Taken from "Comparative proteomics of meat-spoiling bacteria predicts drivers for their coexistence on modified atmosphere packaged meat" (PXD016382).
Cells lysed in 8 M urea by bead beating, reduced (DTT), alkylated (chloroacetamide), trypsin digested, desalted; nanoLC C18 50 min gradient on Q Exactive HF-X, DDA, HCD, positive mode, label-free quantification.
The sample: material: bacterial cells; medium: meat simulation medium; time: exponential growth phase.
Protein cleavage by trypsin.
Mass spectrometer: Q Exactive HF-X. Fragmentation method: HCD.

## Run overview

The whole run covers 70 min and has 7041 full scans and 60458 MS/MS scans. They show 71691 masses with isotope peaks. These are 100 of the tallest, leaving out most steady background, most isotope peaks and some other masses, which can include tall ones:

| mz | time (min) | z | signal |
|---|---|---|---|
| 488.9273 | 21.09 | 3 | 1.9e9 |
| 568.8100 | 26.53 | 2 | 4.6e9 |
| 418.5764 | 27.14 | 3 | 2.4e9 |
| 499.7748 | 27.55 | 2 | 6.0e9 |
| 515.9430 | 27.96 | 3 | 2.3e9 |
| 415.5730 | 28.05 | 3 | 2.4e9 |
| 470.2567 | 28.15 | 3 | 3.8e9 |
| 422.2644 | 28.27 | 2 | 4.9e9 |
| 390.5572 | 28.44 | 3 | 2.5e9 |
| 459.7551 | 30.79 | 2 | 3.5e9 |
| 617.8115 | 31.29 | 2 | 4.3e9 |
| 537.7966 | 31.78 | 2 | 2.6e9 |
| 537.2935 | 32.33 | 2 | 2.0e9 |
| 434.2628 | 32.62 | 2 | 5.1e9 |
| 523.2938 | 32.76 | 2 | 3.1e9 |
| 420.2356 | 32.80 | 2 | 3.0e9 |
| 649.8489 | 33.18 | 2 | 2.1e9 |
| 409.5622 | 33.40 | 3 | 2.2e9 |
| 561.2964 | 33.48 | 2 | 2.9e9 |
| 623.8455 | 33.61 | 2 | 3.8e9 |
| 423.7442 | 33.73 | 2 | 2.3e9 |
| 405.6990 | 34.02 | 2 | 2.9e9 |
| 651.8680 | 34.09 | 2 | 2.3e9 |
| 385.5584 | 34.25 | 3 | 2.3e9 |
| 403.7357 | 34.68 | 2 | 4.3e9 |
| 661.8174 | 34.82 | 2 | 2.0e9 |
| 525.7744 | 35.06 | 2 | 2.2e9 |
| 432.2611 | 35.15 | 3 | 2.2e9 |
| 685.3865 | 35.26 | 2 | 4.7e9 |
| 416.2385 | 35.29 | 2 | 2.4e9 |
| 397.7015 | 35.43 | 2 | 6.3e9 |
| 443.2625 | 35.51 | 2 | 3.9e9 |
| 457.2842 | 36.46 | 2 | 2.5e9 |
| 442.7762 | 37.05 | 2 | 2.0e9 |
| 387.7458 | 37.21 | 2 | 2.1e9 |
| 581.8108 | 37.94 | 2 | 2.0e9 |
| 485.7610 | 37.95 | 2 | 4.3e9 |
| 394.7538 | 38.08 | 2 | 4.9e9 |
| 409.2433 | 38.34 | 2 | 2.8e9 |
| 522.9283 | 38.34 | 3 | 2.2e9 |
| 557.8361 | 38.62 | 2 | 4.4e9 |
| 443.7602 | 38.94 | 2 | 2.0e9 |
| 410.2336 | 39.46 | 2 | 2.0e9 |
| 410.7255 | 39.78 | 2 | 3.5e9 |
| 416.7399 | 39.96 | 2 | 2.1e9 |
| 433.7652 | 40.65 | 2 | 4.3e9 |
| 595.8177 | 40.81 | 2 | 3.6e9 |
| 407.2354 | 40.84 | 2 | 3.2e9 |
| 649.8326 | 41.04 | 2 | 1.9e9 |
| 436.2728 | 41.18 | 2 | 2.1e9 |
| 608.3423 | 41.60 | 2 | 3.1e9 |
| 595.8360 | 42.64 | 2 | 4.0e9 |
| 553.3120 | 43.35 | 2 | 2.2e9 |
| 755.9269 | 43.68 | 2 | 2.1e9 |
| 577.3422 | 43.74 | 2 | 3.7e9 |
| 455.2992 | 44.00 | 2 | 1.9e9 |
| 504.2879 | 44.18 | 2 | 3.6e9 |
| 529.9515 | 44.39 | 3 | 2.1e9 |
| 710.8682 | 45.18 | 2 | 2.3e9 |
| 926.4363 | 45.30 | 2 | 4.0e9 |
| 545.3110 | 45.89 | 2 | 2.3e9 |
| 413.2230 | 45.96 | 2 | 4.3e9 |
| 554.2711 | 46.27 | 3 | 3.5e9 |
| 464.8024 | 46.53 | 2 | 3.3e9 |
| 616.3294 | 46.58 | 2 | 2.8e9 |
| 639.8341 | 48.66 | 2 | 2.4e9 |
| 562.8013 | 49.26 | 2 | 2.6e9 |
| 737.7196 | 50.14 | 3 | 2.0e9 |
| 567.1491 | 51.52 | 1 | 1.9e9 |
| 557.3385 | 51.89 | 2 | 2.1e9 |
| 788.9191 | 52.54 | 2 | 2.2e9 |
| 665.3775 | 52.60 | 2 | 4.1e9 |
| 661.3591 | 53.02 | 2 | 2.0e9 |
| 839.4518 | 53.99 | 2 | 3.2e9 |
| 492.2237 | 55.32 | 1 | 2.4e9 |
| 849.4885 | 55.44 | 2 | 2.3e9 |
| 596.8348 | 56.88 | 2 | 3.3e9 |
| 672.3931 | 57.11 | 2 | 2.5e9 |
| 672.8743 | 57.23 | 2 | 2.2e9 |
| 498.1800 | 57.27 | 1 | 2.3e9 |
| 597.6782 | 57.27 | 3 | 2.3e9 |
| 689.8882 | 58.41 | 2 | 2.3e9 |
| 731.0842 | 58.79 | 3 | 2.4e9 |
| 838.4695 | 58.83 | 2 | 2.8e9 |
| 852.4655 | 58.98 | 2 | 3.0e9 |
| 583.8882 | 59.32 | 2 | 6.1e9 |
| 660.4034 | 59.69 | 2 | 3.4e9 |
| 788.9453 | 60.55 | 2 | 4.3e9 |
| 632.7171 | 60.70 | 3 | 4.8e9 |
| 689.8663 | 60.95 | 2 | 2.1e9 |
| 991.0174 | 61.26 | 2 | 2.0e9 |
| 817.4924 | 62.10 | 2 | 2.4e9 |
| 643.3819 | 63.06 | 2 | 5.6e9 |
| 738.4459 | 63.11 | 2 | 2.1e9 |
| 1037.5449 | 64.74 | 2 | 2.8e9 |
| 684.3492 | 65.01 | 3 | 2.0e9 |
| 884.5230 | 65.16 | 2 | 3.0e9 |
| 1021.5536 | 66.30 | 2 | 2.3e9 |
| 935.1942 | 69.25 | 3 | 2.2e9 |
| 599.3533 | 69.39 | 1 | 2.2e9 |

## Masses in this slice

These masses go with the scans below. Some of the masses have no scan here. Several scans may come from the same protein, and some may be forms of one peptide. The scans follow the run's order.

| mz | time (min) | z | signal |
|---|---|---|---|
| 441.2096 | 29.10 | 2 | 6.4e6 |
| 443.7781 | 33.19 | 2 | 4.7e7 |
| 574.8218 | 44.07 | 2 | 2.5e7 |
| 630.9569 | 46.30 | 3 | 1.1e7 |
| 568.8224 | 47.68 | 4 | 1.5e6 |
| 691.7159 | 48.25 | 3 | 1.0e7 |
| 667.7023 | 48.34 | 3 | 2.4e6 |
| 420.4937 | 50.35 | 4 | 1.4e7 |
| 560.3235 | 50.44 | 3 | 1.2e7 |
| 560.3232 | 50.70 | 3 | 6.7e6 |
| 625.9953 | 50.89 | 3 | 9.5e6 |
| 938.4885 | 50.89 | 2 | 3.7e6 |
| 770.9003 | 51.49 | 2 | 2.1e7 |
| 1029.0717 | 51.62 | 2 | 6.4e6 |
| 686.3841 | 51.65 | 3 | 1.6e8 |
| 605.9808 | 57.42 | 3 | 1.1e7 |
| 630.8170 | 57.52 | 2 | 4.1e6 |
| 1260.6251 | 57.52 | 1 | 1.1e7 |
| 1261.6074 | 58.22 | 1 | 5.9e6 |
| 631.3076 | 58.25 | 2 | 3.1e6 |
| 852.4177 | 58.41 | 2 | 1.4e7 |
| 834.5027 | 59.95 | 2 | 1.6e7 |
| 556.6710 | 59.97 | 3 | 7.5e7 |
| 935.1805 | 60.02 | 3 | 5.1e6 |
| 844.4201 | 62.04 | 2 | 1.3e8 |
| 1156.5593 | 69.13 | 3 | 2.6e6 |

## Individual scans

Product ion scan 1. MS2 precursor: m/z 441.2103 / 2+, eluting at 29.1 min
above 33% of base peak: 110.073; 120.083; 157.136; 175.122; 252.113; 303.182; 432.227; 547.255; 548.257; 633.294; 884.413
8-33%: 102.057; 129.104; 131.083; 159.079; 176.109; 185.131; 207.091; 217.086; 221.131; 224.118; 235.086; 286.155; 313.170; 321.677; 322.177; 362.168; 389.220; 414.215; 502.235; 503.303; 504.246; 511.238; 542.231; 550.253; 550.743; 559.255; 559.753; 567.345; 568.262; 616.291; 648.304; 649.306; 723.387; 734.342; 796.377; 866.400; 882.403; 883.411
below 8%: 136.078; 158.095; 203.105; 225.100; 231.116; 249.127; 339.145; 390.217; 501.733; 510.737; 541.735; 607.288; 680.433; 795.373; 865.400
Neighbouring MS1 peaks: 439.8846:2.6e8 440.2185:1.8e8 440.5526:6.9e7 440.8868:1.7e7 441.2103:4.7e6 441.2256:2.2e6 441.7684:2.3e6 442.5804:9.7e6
Best hit: FTEDVDR, confident
Marked peaks: 102.057 is immonium E; 120.083 is immonium F; 158.095 is y1-NH3; 175.122 is y1; 221.131 is a2; 231.116 is b2-H2O; 249.127 is b2; 389.220 is y3; 504.246 is y4; 633.294 is y5; 734.342 is y6

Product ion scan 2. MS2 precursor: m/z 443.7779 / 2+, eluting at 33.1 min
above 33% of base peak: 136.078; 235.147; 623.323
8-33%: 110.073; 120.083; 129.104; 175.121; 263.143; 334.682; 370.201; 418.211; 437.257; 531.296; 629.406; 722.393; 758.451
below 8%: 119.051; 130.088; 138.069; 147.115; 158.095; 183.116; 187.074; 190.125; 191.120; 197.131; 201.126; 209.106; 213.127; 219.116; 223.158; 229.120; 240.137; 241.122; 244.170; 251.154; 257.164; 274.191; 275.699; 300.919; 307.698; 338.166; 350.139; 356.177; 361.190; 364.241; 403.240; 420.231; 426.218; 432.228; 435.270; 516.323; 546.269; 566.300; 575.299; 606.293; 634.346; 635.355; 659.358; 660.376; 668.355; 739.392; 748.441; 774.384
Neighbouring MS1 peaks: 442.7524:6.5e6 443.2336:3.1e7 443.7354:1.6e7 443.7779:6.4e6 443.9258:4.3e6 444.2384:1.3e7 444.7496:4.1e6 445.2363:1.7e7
Best hit: KELIEVR, fairly confident
Marked peaks: 158.095 is y1-NH3; 175.121 is y1; 240.137 is b2-H2O; 241.122 is b2-NH3; 257.164 is y2-NH3; 274.191 is y2; 403.240 is y3; 516.323 is y4; 629.406 is y5; 758.451 is y6
Another precursor seems to contribute: YVGEYVR (2+, m/z 443.23): 263.143 is b2; 437.257 is y3; 566.300 is y4; 623.323 is y5; 722.393 is y6

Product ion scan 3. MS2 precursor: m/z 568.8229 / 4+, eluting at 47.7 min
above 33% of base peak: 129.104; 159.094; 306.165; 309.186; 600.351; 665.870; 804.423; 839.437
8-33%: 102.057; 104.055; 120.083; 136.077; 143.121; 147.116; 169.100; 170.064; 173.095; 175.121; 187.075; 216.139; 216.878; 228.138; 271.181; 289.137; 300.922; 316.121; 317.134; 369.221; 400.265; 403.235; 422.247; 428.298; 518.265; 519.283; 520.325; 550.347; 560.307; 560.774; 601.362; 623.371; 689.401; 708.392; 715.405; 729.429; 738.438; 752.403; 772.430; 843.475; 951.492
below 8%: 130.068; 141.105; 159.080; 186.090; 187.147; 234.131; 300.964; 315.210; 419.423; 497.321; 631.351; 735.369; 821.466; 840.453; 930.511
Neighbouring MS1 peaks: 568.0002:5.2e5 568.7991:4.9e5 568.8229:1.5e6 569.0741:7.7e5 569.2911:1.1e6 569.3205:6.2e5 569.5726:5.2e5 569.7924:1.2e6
Best hit: SKVLTAENVMIRPTTIDIDR, fairly confident
Marked peaks: 102.057 is immonium E; 104.055 is immonium M; 175.121 is y1; 216.139 is b2; 315.210 is b3; 403.235 is y3; 428.298 is b4; 518.265 is y4; 600.351 is y10^2; 631.351 is y5; 665.870 is y11^2; 715.405 is y12^2; 729.429 is b7; 772.430 is y13^2; 821.466 is b15^2; 843.475 is b8; 930.511 is y8

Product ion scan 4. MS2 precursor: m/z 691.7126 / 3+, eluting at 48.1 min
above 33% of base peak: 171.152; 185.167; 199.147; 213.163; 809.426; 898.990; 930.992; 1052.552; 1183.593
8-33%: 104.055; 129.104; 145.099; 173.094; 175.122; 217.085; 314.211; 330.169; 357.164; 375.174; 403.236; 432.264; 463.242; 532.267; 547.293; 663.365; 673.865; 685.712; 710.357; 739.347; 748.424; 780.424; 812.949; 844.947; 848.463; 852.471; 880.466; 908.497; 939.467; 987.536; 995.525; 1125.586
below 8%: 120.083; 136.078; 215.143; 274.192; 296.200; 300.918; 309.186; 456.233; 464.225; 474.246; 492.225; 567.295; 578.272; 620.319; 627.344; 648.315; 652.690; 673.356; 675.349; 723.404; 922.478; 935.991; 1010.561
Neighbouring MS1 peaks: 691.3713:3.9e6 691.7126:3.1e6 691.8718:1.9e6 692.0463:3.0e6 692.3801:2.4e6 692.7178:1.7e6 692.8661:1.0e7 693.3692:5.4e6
Best hit: VLTAENVM(ox)IRPTTIDIDR, confident
Marked peaks: 104.055 is immonium M; 175.122 is y1; 185.167 is a2; 213.163 is b2; 296.200 is b3-H2O; 314.211 is b3; 330.169 is internal TID; 403.236 is y3; 673.865 is y11^2; 685.712 is parent-H2O^3; 723.404 is y12^2; 748.424 is y13-CH4SO^2; 780.424 is y13^2; 812.949 is y14-CH4SO^2; 844.947 is y14^2; 848.463 is y15-CH4SO^2; 880.466 is y15^2; 898.990 is y16-CH4SO^2; 922.478 is y16-NH3^2; 930.992 is y16^2; 987.536 is b9
Another precursor seems to contribute: VVMGSVVYDGSLR (2+, m/z 691.37): 199.147 is b2; 432.264 is y4; 474.246 is b5; 547.293 is y5; 710.357 is y6; 809.426 is y7; 908.497 is y8; 995.525 is y9; 1052.552 is y10; 1183.593 is y11

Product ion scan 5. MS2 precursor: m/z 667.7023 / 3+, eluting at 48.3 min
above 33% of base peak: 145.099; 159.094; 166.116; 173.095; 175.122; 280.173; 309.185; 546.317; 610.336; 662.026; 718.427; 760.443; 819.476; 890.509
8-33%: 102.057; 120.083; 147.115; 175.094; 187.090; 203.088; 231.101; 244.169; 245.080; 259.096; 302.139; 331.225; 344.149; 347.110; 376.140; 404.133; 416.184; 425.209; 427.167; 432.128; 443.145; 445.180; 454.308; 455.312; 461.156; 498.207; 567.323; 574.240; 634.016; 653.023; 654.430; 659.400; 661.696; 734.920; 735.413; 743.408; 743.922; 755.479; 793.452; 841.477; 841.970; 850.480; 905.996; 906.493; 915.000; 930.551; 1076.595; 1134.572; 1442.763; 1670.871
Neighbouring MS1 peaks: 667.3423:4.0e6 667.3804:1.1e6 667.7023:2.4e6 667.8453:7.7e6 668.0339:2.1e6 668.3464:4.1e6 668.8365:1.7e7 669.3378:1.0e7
Best hit: TAENVMIRPTTIDIDRR, fairly confident
Marked peaks: 102.057 is immonium E; 145.099 is a2; 166.116 is y2^2; 173.095 is b2; 175.122 is y1; 280.173 is y4^2; 302.139 is b3; 331.225 is y2; 344.149 is internal DID; 416.184 is b4; 567.323 is y14^3; 610.336 is y15^3; 634.016 is y16^3; 661.696 is parent-H2O^3; 662.026 is parent-NH3^3; 734.920 is y12-H2O^2; 735.413 is y12-NH3^2; 743.922 is y12^2; 793.452 is y13^2; 841.477 is y14-H2O^2; 841.970 is y14-NH3^2; 850.480 is y14^2; 905.996 is y15-H2O^2; 906.493 is y15-NH3^2; 915.000 is y15^2; 1442.763 is b13; 1670.871 is b15

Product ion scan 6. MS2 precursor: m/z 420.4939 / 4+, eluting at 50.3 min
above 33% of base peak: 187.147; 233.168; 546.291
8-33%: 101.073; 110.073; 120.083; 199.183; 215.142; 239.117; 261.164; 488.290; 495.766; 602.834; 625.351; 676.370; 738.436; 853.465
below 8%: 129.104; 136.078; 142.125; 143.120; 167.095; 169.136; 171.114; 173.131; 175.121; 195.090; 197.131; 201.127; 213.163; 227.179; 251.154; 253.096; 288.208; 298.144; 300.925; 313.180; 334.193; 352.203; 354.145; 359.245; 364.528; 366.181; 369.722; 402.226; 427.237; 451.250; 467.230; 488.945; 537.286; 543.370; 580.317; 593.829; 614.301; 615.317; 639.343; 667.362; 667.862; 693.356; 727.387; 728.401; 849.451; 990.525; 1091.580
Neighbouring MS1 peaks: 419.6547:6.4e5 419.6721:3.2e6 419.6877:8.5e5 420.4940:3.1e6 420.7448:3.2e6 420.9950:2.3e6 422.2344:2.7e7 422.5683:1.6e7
Best hit: TIIFITHDLHEALR, confident
Marked peaks: 110.073 is immonium H; 120.083 is immonium F; 175.121 is y1; 187.147 is a2; 197.131 is b2-H2O; 199.183 is internal II-CO; 215.142 is b2; 227.179 is internal II; 233.168 is internal IF-CO; 239.117 is internal TH; 251.154 is internal LH; 253.096 is internal HD; 261.164 is internal IF; 288.208 is y2; 313.180 is y5^2; 334.193 is internal ITH-H2O; 352.203 is internal ITH; 354.145 is internal THD; 359.245 is y3; 364.528 is y9^3; 366.181 is internal HDL; 369.722 is y6^2; 402.226 is y10^3; 427.237 is y7^2; 451.250 is y11^3; 467.230 is internal ITHD; 488.290 is y4; 488.945 is y12^3; 495.766 is y8^2; 537.286 is y9-H2O^2; 546.291 is y9^2; 593.829 is y10-H2O^2; 602.834 is y10^2; 625.351 is y5; 667.362 is y11-H2O^2; 667.862 is y11-NH3^2; 676.370 is y11^2; 738.436 is y6; 853.465 is y7; 990.525 is y8; 1091.580 is y9

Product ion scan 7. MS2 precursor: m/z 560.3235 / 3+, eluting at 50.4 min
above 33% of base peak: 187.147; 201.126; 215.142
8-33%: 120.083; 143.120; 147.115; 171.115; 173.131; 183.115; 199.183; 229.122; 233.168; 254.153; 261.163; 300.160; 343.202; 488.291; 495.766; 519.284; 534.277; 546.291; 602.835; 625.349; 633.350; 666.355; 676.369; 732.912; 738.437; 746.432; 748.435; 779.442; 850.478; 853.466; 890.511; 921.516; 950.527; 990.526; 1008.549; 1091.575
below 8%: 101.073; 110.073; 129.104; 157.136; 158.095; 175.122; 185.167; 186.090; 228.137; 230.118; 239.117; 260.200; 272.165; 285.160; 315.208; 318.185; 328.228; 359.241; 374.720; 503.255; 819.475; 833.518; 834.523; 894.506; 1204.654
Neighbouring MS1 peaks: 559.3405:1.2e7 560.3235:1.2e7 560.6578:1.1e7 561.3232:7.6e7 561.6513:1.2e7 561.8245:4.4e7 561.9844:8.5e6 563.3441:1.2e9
Same neutral mass as scan 6, at another charge and at about the same time. Shared peaks include that scan's y6, y7, y8, y8^2, y9, y9^2, y10^2 and y11^2.
Best hit: TIIFITHDLHEALR, confident
Marked peaks: 110.073 is immonium H; 120.083 is immonium F; 158.095 is y1-NH3; 175.122 is y1; 187.147 is a2; 215.142 is b2; 229.122 is internal DL; 233.168 is internal IF-CO; 239.117 is internal TH; 261.163 is internal IF; 328.228 is b3; 488.291 is y4; 495.766 is y8^2; 546.291 is y9^2; 602.835 is y10^2; 625.349 is y5; 676.369 is y11^2; 732.912 is y12^2; 738.437 is y6; 853.466 is y7; 990.526 is y8; 1091.575 is y9; 1204.654 is y10
Another precursor seems to contribute: ISAALFSGDIK (2+, m/z 561.32): 147.115 is y1; 201.126 is b2; 260.200 is y2; 272.165 is b3; 343.202 is b4; 519.284 is y5; 666.355 is y6; 779.442 is y7; 850.478 is y8; 921.516 is y9; 1008.549 is y10

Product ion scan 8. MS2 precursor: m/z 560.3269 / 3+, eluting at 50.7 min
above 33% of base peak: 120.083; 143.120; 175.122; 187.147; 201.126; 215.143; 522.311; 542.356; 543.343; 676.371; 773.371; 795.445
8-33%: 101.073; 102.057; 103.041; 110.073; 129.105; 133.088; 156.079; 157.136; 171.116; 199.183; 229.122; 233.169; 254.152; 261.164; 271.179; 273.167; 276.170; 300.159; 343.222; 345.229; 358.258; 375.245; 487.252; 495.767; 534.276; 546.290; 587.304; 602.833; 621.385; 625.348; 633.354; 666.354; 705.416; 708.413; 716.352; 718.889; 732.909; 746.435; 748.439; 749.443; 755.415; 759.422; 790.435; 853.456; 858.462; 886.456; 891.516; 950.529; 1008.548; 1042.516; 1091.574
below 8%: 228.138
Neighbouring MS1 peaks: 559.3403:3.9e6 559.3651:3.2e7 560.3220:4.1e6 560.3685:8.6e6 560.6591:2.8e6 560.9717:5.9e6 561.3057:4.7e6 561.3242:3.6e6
Same precursor as scan 7 and at about the same time. The peaks in common include scan 7's y5, y7, y8^2, y9, y9^2, y10^2, y11^2 and y12^2.
Best hit: TIIFITHDLHEALR, fairly confident
Marked peaks: 102.057 is immonium E; 110.073 is immonium H; 120.083 is immonium F; 175.122 is y1; 187.147 is a2; 215.143 is b2; 271.179 is y2-NH3; 487.252 is y8-NH3^2; 495.767 is y8^2; 546.290 is y9^2; 602.833 is y10^2; 625.348 is y5; 676.371 is y11^2; 732.909 is y12^2; 853.456 is y7; 1091.574 is y9
Another precursor seems to contribute: AVGFLVGQAMK (2+, m/z 560.82): 171.116 is b2; 228.138 is b3; 534.276 is y5; 746.435 is y7; 950.529 is y9

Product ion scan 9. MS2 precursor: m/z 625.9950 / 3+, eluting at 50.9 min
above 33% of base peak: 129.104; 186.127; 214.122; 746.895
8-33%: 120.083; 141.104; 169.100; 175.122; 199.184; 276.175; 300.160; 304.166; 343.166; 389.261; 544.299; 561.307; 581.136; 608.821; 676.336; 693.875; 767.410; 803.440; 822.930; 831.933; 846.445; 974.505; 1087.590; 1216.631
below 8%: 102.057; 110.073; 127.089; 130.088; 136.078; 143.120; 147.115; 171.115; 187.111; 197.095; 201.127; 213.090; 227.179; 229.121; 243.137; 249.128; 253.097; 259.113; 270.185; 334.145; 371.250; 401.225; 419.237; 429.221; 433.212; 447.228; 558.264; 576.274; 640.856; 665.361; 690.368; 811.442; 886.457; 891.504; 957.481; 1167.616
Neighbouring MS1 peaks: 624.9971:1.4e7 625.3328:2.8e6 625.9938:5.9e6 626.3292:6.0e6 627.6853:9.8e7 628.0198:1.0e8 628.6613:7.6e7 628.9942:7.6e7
Best hit: NVEFGLEIQGIDKEER, confident
Marked peaks: 102.057 is immonium E; 120.083 is immonium F; 143.120 is internal GL-CO; 171.115 is internal GL; 175.122 is y1; 186.127 is a2; 197.095 is b2-NH3; 201.127 is internal VE-CO; 214.122 is b2; 229.121 is internal VE; 243.137 is internal LE; 300.160 is internal GLE; 304.166 is y2; 334.145 is internal EFG; 343.166 is b3; 433.212 is y3; 447.228 is internal EFGL; 544.299 is y9^2; 561.307 is y4; 608.821 is y10^2; 665.361 is y11^2; 676.336 is y5; 693.875 is y12^2; 767.410 is y13^2; 822.930 is y14-H2O^2; 831.933 is y14^2; 846.445 is y7; 957.481 is y8-NH3; 974.505 is y8; 1087.590 is y9; 1216.631 is y10

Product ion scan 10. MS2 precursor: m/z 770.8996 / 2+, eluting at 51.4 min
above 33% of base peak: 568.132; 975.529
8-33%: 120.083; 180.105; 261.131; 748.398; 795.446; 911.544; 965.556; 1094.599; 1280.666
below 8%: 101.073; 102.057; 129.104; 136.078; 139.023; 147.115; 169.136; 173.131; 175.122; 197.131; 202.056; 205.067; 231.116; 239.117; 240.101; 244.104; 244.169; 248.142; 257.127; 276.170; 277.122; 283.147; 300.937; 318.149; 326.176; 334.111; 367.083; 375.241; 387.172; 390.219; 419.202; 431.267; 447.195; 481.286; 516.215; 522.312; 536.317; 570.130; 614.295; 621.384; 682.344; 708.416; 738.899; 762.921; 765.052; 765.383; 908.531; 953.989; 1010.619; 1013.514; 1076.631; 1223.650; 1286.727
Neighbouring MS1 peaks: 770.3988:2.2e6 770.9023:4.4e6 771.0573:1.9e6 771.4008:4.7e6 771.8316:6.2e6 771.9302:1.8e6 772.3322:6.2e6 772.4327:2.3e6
Best hit: LM(ox)GEEGLSSVFVTR, confident
Marked peaks: 102.057 is immonium E; 120.083 is immonium F; 175.122 is y1; 197.131 is b2-CH4SO; 261.131 is b2; 276.170 is y2; 318.149 is b3; 334.111 is internal M(ox)GE; 375.241 is y3; 419.202 is a4; 447.195 is b4; 522.312 is y4; 621.384 is y5; 708.416 is y6; 738.899 is parent-CH4SO^2; 795.446 is y7; 908.531 is y8; 965.556 is y9; 1094.599 is y10; 1223.650 is y11; 1280.666 is y12

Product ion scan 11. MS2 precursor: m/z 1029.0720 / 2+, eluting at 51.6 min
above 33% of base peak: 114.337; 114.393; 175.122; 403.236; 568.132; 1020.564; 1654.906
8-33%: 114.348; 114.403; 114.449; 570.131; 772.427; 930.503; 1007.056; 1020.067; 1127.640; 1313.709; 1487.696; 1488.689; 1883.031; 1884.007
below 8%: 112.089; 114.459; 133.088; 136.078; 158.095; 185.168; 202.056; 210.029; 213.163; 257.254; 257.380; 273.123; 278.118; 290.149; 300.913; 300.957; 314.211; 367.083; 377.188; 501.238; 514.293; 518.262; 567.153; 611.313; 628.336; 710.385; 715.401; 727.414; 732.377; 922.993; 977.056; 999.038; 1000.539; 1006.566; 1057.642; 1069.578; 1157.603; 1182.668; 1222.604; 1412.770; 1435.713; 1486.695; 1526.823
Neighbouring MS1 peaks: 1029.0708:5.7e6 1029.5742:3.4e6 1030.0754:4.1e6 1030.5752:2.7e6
Against scan 4, this peptide measures about 15.99 Da lighter. Recurring here: that scan's b2, b3, y1 and y3. Shifted by that mass, divided by the ion's charge: scan 4's y12^2 to 715.401, y13^2 to 772.427, y16^2 to 922.993.
Best hit: VLTAENVMIRPTTIDIDR, confident
Marked peaks: 112.089 is immonium R-NH3; 158.095 is y1-NH3; 175.122 is y1; 185.168 is a2; 213.163 is b2; 273.123 is y2-NH3; 290.149 is y2; 314.211 is b3; 403.236 is y3; 501.238 is y4-NH3; 514.293 is b5; 518.262 is y4; 611.313 is b6-NH3; 628.336 is b6; 710.385 is b7-NH3; 715.401 is y12^2; 727.414 is b7; 772.427 is y13^2; 922.993 is y16^2; 930.503 is y8; 1020.067 is parent-H2O^2; 1020.564 is parent-NH3^2; 1069.578 is y9-NH3; 1127.640 is b10; 1182.668 is y10-NH3; 1313.709 is y11-NH3; 1412.770 is y12-NH3; 1526.823 is y13-NH3; 1654.906 is b15; 1883.031 is b17

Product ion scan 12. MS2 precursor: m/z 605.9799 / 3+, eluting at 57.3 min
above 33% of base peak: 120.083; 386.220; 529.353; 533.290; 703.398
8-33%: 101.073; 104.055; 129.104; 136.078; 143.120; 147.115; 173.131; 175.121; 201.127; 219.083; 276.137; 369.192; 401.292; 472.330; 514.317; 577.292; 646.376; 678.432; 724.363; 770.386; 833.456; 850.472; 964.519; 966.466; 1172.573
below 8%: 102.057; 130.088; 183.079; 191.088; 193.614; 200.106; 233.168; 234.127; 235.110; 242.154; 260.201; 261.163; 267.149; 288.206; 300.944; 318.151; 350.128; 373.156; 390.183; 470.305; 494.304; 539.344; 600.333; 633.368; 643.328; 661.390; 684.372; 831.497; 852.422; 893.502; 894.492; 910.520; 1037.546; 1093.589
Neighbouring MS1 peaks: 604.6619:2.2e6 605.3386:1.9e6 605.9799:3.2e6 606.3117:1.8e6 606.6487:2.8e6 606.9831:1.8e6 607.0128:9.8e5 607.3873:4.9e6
Best hit: KMSMVFQNFGLFPNR, confident
Marked peaks: 101.073 is immonium Q; 104.055 is immonium M; 120.083 is immonium F; 175.121 is y1; 191.088 is internal MS-CO; 193.614 is y3^2; 219.083 is internal MS; 233.168 is internal LF-CO; 261.163 is internal LF; 267.149 is y4^2; 276.137 is internal FQ; 318.151 is internal SMV; 350.128 is internal MSM; 369.192 is y3-NH3; 386.220 is y3; 390.183 is internal FQN; 533.290 is y4; 577.292 is b5; 646.376 is y5; 703.398 is y6; 724.363 is b6; 770.386 is y13-NH3^2; 850.472 is y7; 852.422 is b7; 964.519 is y8; 966.466 is b8

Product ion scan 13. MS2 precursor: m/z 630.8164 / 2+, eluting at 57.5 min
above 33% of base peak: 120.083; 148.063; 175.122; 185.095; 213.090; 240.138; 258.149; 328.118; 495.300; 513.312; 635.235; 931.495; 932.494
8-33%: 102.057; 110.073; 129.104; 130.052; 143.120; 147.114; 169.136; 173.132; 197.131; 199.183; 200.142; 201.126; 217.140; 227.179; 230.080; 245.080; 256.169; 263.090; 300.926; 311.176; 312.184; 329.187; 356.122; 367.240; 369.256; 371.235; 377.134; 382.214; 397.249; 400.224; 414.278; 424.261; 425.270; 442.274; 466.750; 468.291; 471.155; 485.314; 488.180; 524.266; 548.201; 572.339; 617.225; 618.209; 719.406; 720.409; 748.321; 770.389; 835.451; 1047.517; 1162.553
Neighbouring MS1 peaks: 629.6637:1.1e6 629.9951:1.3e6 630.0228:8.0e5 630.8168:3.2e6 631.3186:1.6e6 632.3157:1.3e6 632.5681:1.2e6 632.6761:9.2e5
Best hit: GSLLAALSGNGGDE, confident
Marked peaks: 102.057 is immonium E; 130.052 is y1-H2O; 148.063 is y1; 230.080 is internal GGD; 240.138 is b3-H2O; 245.080 is y2-H2O; 256.169 is internal LAA; 258.149 is b3; 263.090 is y2; 329.187 is internal ALSG; 369.256 is internal LLAA; 371.235 is b4; 377.134 is y4; 414.278 is a5; 424.261 is b5-H2O; 442.274 is b5; 485.314 is a6; 495.300 is b6-H2O; 513.312 is b6; 548.201 is y6; 617.225 is y7-H2O; 618.209 is y7-NH3; 635.235 is y7; 748.321 is y8

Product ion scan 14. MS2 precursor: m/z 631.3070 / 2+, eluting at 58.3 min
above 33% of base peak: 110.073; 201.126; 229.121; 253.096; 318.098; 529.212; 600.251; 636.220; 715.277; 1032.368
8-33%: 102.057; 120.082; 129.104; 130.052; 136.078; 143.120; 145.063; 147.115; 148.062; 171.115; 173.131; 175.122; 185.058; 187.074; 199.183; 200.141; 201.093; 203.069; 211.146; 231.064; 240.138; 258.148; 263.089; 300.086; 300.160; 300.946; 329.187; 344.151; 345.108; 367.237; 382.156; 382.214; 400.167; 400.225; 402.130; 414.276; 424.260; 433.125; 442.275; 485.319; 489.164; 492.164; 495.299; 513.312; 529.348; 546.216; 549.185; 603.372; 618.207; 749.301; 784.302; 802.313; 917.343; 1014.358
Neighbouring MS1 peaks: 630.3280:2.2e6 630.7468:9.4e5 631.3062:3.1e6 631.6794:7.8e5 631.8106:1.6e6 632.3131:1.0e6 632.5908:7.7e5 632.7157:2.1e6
Compared with scan 13, this peptide measures about 0.98 Da heavier. Recurring here: scan 13's b3, b5, b6, y1 and y2. Moved by the same mass: that scan's y6 to 549.185, y7 to 636.220, y8 to 749.301.
Best hit: GSLLAALSGN(deam)GGDE, fairly confident
Marked peaks: 102.057 is immonium E; 130.052 is y1-H2O; 145.063 is b2; 148.062 is y1; 240.138 is b3-H2O; 258.148 is b3; 263.089 is y2; 329.187 is internal ALSG; 345.108 is internal N(deam)GGD; 414.276 is a5; 424.260 is b5-H2O; 442.275 is b5; 492.164 is y5; 495.299 is b6-H2O; 513.312 is b6; 549.185 is y6; 618.207 is y7-H2O; 636.220 is y7; 749.301 is y8

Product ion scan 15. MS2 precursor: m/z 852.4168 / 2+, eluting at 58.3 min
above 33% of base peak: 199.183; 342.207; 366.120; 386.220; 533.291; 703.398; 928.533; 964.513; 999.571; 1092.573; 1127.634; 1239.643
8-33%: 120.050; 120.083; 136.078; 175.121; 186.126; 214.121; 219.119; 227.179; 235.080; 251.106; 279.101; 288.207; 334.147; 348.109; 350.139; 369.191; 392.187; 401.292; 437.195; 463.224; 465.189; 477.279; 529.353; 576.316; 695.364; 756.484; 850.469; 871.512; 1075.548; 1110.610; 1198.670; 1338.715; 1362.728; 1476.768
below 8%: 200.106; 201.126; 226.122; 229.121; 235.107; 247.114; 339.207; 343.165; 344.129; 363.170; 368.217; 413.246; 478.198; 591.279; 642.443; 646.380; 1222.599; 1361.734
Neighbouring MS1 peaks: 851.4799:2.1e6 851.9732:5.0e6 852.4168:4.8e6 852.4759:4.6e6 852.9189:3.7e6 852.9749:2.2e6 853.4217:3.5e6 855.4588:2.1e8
Relative to scan 12, the neutral mass is about 112.10 Da lighter. Recurring here: that scan's y1, y3, y4, y5, y6, y7 and y8. Shifted by that mass: scan 12's b5 to 465.189 (b4 here).
Best hit: M(ox)SMVFQNFGLFPNR, leaning / MSM(ox)VFQNFGLFPNR, doubtful
The fragments leave the site open.
Marked peaks under the best match: 120.050 is a1; 120.083 is immonium F; 175.121 is y1; 235.080 is b2; 348.109 is b3-H2O; 366.120 is b3; 369.191 is y3-NH3; 386.220 is y3; 437.195 is a4; 465.189 is b4; 533.291 is y4; 646.380 is y5; 703.398 is y6; 850.469 is y7; 964.513 is y8; 1075.548 is y9-NH3; 1092.573 is y9; 1239.643 is y10; 1338.715 is y11
Another precursor seems to contribute: LLDYAQAGDNIGALLR (2+, m/z 851.97): 227.179 is b2; 288.207 is y2; 342.207 is b3; 401.292 is y3; 529.353 is y5; 642.443 is y6; 756.484 is y7; 871.512 is y8; 928.533 is y9; 999.571 is y10; 1127.634 is y11; 1198.670 is y12; 1361.734 is y13; 1476.768 is y14

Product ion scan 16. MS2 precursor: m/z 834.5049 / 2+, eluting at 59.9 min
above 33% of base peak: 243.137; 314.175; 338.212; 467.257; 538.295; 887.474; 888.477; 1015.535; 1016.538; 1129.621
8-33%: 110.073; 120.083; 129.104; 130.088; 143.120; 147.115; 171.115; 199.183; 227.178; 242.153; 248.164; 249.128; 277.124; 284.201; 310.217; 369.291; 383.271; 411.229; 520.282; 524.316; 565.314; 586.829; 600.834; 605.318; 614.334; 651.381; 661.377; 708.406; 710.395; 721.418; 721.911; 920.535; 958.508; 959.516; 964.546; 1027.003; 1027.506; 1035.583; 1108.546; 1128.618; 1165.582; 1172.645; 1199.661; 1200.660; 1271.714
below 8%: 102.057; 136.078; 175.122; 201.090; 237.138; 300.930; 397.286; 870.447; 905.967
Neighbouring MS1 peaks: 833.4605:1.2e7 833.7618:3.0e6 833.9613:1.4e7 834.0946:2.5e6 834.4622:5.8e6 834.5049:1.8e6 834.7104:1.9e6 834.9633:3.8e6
Best hit: LIGIVHALEVSEFIK, confident
Marked peaks: 102.057 is immonium E; 110.073 is immonium H; 120.083 is immonium F; 129.104 is y1-H2O; 130.088 is y1-NH3; 147.115 is y1; 199.183 is a2; 227.178 is b2; 284.201 is b3; 369.291 is a4; 397.286 is b4; 586.829 is y10^2; 721.418 is y13^2; 964.546 is y8; 1035.583 is y9; 1172.645 is y10; 1271.714 is y11

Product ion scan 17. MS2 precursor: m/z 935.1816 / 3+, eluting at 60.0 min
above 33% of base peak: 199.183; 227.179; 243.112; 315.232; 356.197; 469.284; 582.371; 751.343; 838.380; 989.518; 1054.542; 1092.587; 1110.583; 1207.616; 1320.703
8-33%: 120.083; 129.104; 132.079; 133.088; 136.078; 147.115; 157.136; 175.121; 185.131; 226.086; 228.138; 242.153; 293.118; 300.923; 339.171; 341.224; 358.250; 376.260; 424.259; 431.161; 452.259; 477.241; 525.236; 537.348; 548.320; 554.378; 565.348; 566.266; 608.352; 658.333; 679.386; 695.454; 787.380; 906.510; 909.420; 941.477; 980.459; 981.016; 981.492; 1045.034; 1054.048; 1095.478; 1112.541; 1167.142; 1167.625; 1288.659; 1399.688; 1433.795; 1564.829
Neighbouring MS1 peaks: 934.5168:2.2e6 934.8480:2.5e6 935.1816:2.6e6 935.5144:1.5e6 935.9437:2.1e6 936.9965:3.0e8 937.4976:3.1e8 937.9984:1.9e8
Best hit: LLNQLIEPTSGAMLLDGENLATMTKK isolated at M+2, confident
Marked peaks: 129.104 is y1-H2O; 147.115 is y1; 157.136 is internal LA-CO; 185.131 is internal LA; 199.183 is a2; 227.179 is b2; 228.138 is internal LN; 242.153 is internal QL; 243.112 is internal NQ; 341.224 is b3; 356.197 is internal LNQ; 358.250 is y3-H2O; 376.260 is y3; 452.259 is b4-NH3; 469.284 is b4; 554.378 is a5; 565.348 is b5-NH3; 582.371 is b5; 608.352 is y5; 679.386 is y6; 695.454 is b6; 989.518 is y19^2; 1045.034 is y20-H2O^2; 1054.048 is y20^2; 1054.542 is y20^2 isotope; 1092.587 is y10; 1110.583 is y21^2; 1207.616 is y11; 1320.703 is y12; 1433.795 is y13; 1564.829 is y14

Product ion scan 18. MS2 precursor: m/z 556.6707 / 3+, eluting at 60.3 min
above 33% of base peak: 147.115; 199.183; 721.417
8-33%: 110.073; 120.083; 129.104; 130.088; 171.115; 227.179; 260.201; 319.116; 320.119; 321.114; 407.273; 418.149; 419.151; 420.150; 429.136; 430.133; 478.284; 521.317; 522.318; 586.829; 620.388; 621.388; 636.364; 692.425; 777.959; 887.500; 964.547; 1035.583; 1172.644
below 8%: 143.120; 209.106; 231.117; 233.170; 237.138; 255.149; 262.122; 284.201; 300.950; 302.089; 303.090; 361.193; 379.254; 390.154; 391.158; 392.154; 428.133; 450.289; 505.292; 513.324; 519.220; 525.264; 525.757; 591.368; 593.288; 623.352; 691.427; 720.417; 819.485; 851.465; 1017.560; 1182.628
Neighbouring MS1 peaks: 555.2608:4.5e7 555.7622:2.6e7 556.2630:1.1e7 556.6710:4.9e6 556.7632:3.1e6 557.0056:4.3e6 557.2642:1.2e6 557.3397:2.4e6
Same neutral mass as scan 16, in a different charge state and at about the same time. The peaks in common include scan 16's b2, b3, y1, y8, y9, y10, y10^2 and y13^2.
Best hit: LIGIVHALEVSEFIK, confident
Marked peaks: 110.073 is immonium H; 120.083 is immonium F; 129.104 is y1-H2O; 130.088 is y1-NH3; 143.120 is internal IG-CO; 147.115 is y1; 171.115 is internal IG; 199.183 is a2; 209.106 is internal HA; 227.179 is b2; 237.138 is internal VH; 260.201 is y2; 284.201 is b3; 407.273 is y3; 586.829 is y10^2; 623.352 is y5; 636.364 is y11^2; 721.417 is y13^2; 777.959 is y14^2; 851.465 is y7; 964.547 is y8; 1035.583 is y9; 1172.644 is y10

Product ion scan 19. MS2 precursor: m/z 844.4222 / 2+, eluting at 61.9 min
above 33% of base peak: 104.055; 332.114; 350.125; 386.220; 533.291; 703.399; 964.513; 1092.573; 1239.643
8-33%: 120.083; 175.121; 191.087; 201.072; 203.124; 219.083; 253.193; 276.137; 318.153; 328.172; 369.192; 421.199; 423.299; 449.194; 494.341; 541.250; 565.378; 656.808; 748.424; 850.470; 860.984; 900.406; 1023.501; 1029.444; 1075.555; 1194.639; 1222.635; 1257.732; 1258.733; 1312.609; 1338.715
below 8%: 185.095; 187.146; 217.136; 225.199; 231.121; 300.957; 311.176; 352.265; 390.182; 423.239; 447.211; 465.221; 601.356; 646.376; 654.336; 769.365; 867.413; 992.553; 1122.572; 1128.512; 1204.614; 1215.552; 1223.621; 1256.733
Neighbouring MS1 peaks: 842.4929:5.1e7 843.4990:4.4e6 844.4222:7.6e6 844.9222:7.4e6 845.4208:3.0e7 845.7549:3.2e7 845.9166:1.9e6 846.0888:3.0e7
Relative to scan 12, this peptide measures about 128.09 Da lighter. Shared peaks include that scan's y1, y3, y4, y5, y6, y7 and y8. Moved by the same mass: that scan's b5 to 449.194 (b4 here).
Best hit: MSMVFQNFGLFPNR, confident
Marked peaks: 104.055 is immonium M; 120.083 is immonium F; 175.121 is y1; 191.087 is a2; 201.072 is b2-H2O; 203.124 is internal MV-CO; 219.083 is b2; 231.121 is internal MV; 276.137 is internal FQ; 318.153 is internal SMV; 332.114 is b3-H2O; 350.125 is b3; 369.192 is y3-NH3; 386.220 is y3; 390.182 is internal FQN; 421.199 is a4; 449.194 is b4; 465.221 is internal SMVF; 533.291 is y4; 646.376 is y5; 703.399 is y6; 850.470 is y7; 964.513 is y8; 1075.555 is y9-NH3; 1092.573 is y9; 1239.643 is y10; 1338.715 is y11
Another precursor seems to contribute: LRPSFFPFTEPSVEMDISC(cam)FK (3+, m/z 845.42): 541.250 is y4; 601.356 is b5; 654.336 is y5; 748.424 is b6; 769.365 is y6; 900.406 is y7; 992.553 is b8; 1215.552 is y10; 1222.635 is b10; 1312.609 is y11

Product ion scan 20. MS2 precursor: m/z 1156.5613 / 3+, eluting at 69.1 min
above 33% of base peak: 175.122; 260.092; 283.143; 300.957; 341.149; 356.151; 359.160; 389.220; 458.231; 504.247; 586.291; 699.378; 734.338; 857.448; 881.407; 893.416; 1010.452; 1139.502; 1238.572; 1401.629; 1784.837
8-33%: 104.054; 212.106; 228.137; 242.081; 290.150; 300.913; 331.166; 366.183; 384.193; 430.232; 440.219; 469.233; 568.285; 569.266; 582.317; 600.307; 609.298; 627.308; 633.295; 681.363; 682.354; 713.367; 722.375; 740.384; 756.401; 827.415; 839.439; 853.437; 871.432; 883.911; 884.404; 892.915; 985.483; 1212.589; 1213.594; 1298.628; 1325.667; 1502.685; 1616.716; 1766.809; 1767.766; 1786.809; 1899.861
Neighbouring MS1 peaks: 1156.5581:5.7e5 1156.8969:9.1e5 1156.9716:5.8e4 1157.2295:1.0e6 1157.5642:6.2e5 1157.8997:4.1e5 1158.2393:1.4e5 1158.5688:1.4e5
Compared with scan 1, this peptide measures about 2586.26 Da heavier. Recurring here: that scan's y1, y3, y4, y5 and y6.
Best hit: DGSVVQIGTPEEILMNPANTYVEEFTEDVDR, confident
Marked peaks: 104.054 is immonium M; 175.122 is y1; 212.106 is internal NP; 228.137 is internal VQ; 242.081 is b3-H2O; 260.092 is b3; 283.143 is internal NPA; 290.150 is y2; 331.166 is a4; 341.149 is b4-H2O; 356.151 is internal PEE; 359.160 is b4; 384.193 is internal PANT; 389.220 is y3; 430.232 is a5; 440.219 is b5-H2O; 458.231 is b5; 469.233 is internal PEEI; 504.247 is y4; 568.285 is b6-H2O; 569.266 is b6-NH3; 582.317 is internal PEEIL; 586.291 is b6; 633.295 is y5; 681.363 is b7-H2O; 682.354 is b7-NH3; 699.378 is b7; 713.367 is internal PEEILM; 734.338 is y6; 756.401 is b8; 839.439 is b9-H2O; 857.448 is b9; 881.407 is y7; 883.911 is y15-H2O^2; 884.404 is y15-NH3^2; 892.915 is y15^2; 1010.452 is y8; 1139.502 is y9; 1212.589 is b12; 1213.594 is b12 isotope; 1238.572 is y10; 1325.667 is b13; 1401.629 is y11; 1502.685 is y12; 1616.716 is y13; 1766.809 is y15-H2O; 1784.837 is y15

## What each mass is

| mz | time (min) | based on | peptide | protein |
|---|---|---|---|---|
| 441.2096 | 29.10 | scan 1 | FTEDVDR | opuAA |
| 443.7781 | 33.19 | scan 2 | KELIEVR | opuAA |
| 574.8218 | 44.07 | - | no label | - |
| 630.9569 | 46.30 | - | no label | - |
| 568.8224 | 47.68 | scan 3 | SKVLTAENVMIRPTTIDIDR | opuAA |
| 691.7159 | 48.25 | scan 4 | VLTAENVM(ox)IRPTTIDIDR | opuAA |
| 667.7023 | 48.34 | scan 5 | TAENVMIRPTTIDIDRR | opuAA |
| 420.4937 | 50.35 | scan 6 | TIIFITHDLHEALR | opuAA |
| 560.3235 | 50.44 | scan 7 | TIIFITHDLHEALR | opuAA |
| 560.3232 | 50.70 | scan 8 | TIIFITHDLHEALR | opuAA |
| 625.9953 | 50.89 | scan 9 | NVEFGLEIQGIDKEER | opuAA |
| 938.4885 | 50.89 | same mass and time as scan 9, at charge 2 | NVEFGLEIQGIDKEER | opuAA |
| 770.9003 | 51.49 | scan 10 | LM(ox)GEEGLSSVFVTR | opuAA |
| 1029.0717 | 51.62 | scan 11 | VLTAENVMIRPTTIDIDR | opuAA |
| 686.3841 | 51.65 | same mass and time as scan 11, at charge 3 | VLTAENVMIRPTTIDIDR | opuAA |
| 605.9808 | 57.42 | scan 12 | KMSMVFQNFGLFPNR | opuAA |
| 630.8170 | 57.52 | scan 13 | GSLLAALSGNGGDE | opuAA |
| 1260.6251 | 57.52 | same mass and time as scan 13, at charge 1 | GSLLAALSGNGGDE | opuAA |
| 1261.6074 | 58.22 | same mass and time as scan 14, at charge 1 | GSLLAALSGN(deam)GGDE | opuAA |
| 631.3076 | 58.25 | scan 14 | GSLLAALSGN(deam)GGDE | opuAA |
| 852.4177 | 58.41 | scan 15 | M(ox)SMVFQNFGLFPNR (site uncertain) | opuAA |
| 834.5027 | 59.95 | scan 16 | LIGIVHALEVSEFIK | opuAA |
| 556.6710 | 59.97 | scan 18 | LIGIVHALEVSEFIK | opuAA |
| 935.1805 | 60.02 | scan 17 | LLNQLIEPTSGAMLLDGENLATMTKK isolated at M+2 | opuAA |
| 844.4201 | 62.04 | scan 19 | MSMVFQNFGLFPNR | opuAA |
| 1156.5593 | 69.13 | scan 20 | DGSVVQIGTPEEILMNPANTYVEEFTEDVDR | opuAA |

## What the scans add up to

- Scans 1, 2, 3, 4, 5, 6, 7, 8, 9, 10, 11, 12, 13, 14, 15, 16, 17, 18, 19 and 20: 14 peptides of Quaternary amine transport ATP-binding protein (opuAA, A0A1D2KA31). These scans cover residues 72-103, 106-120, 125-140, 216-229, 239-290, 298-311, 315-329 and 381-394 of its 394 residues.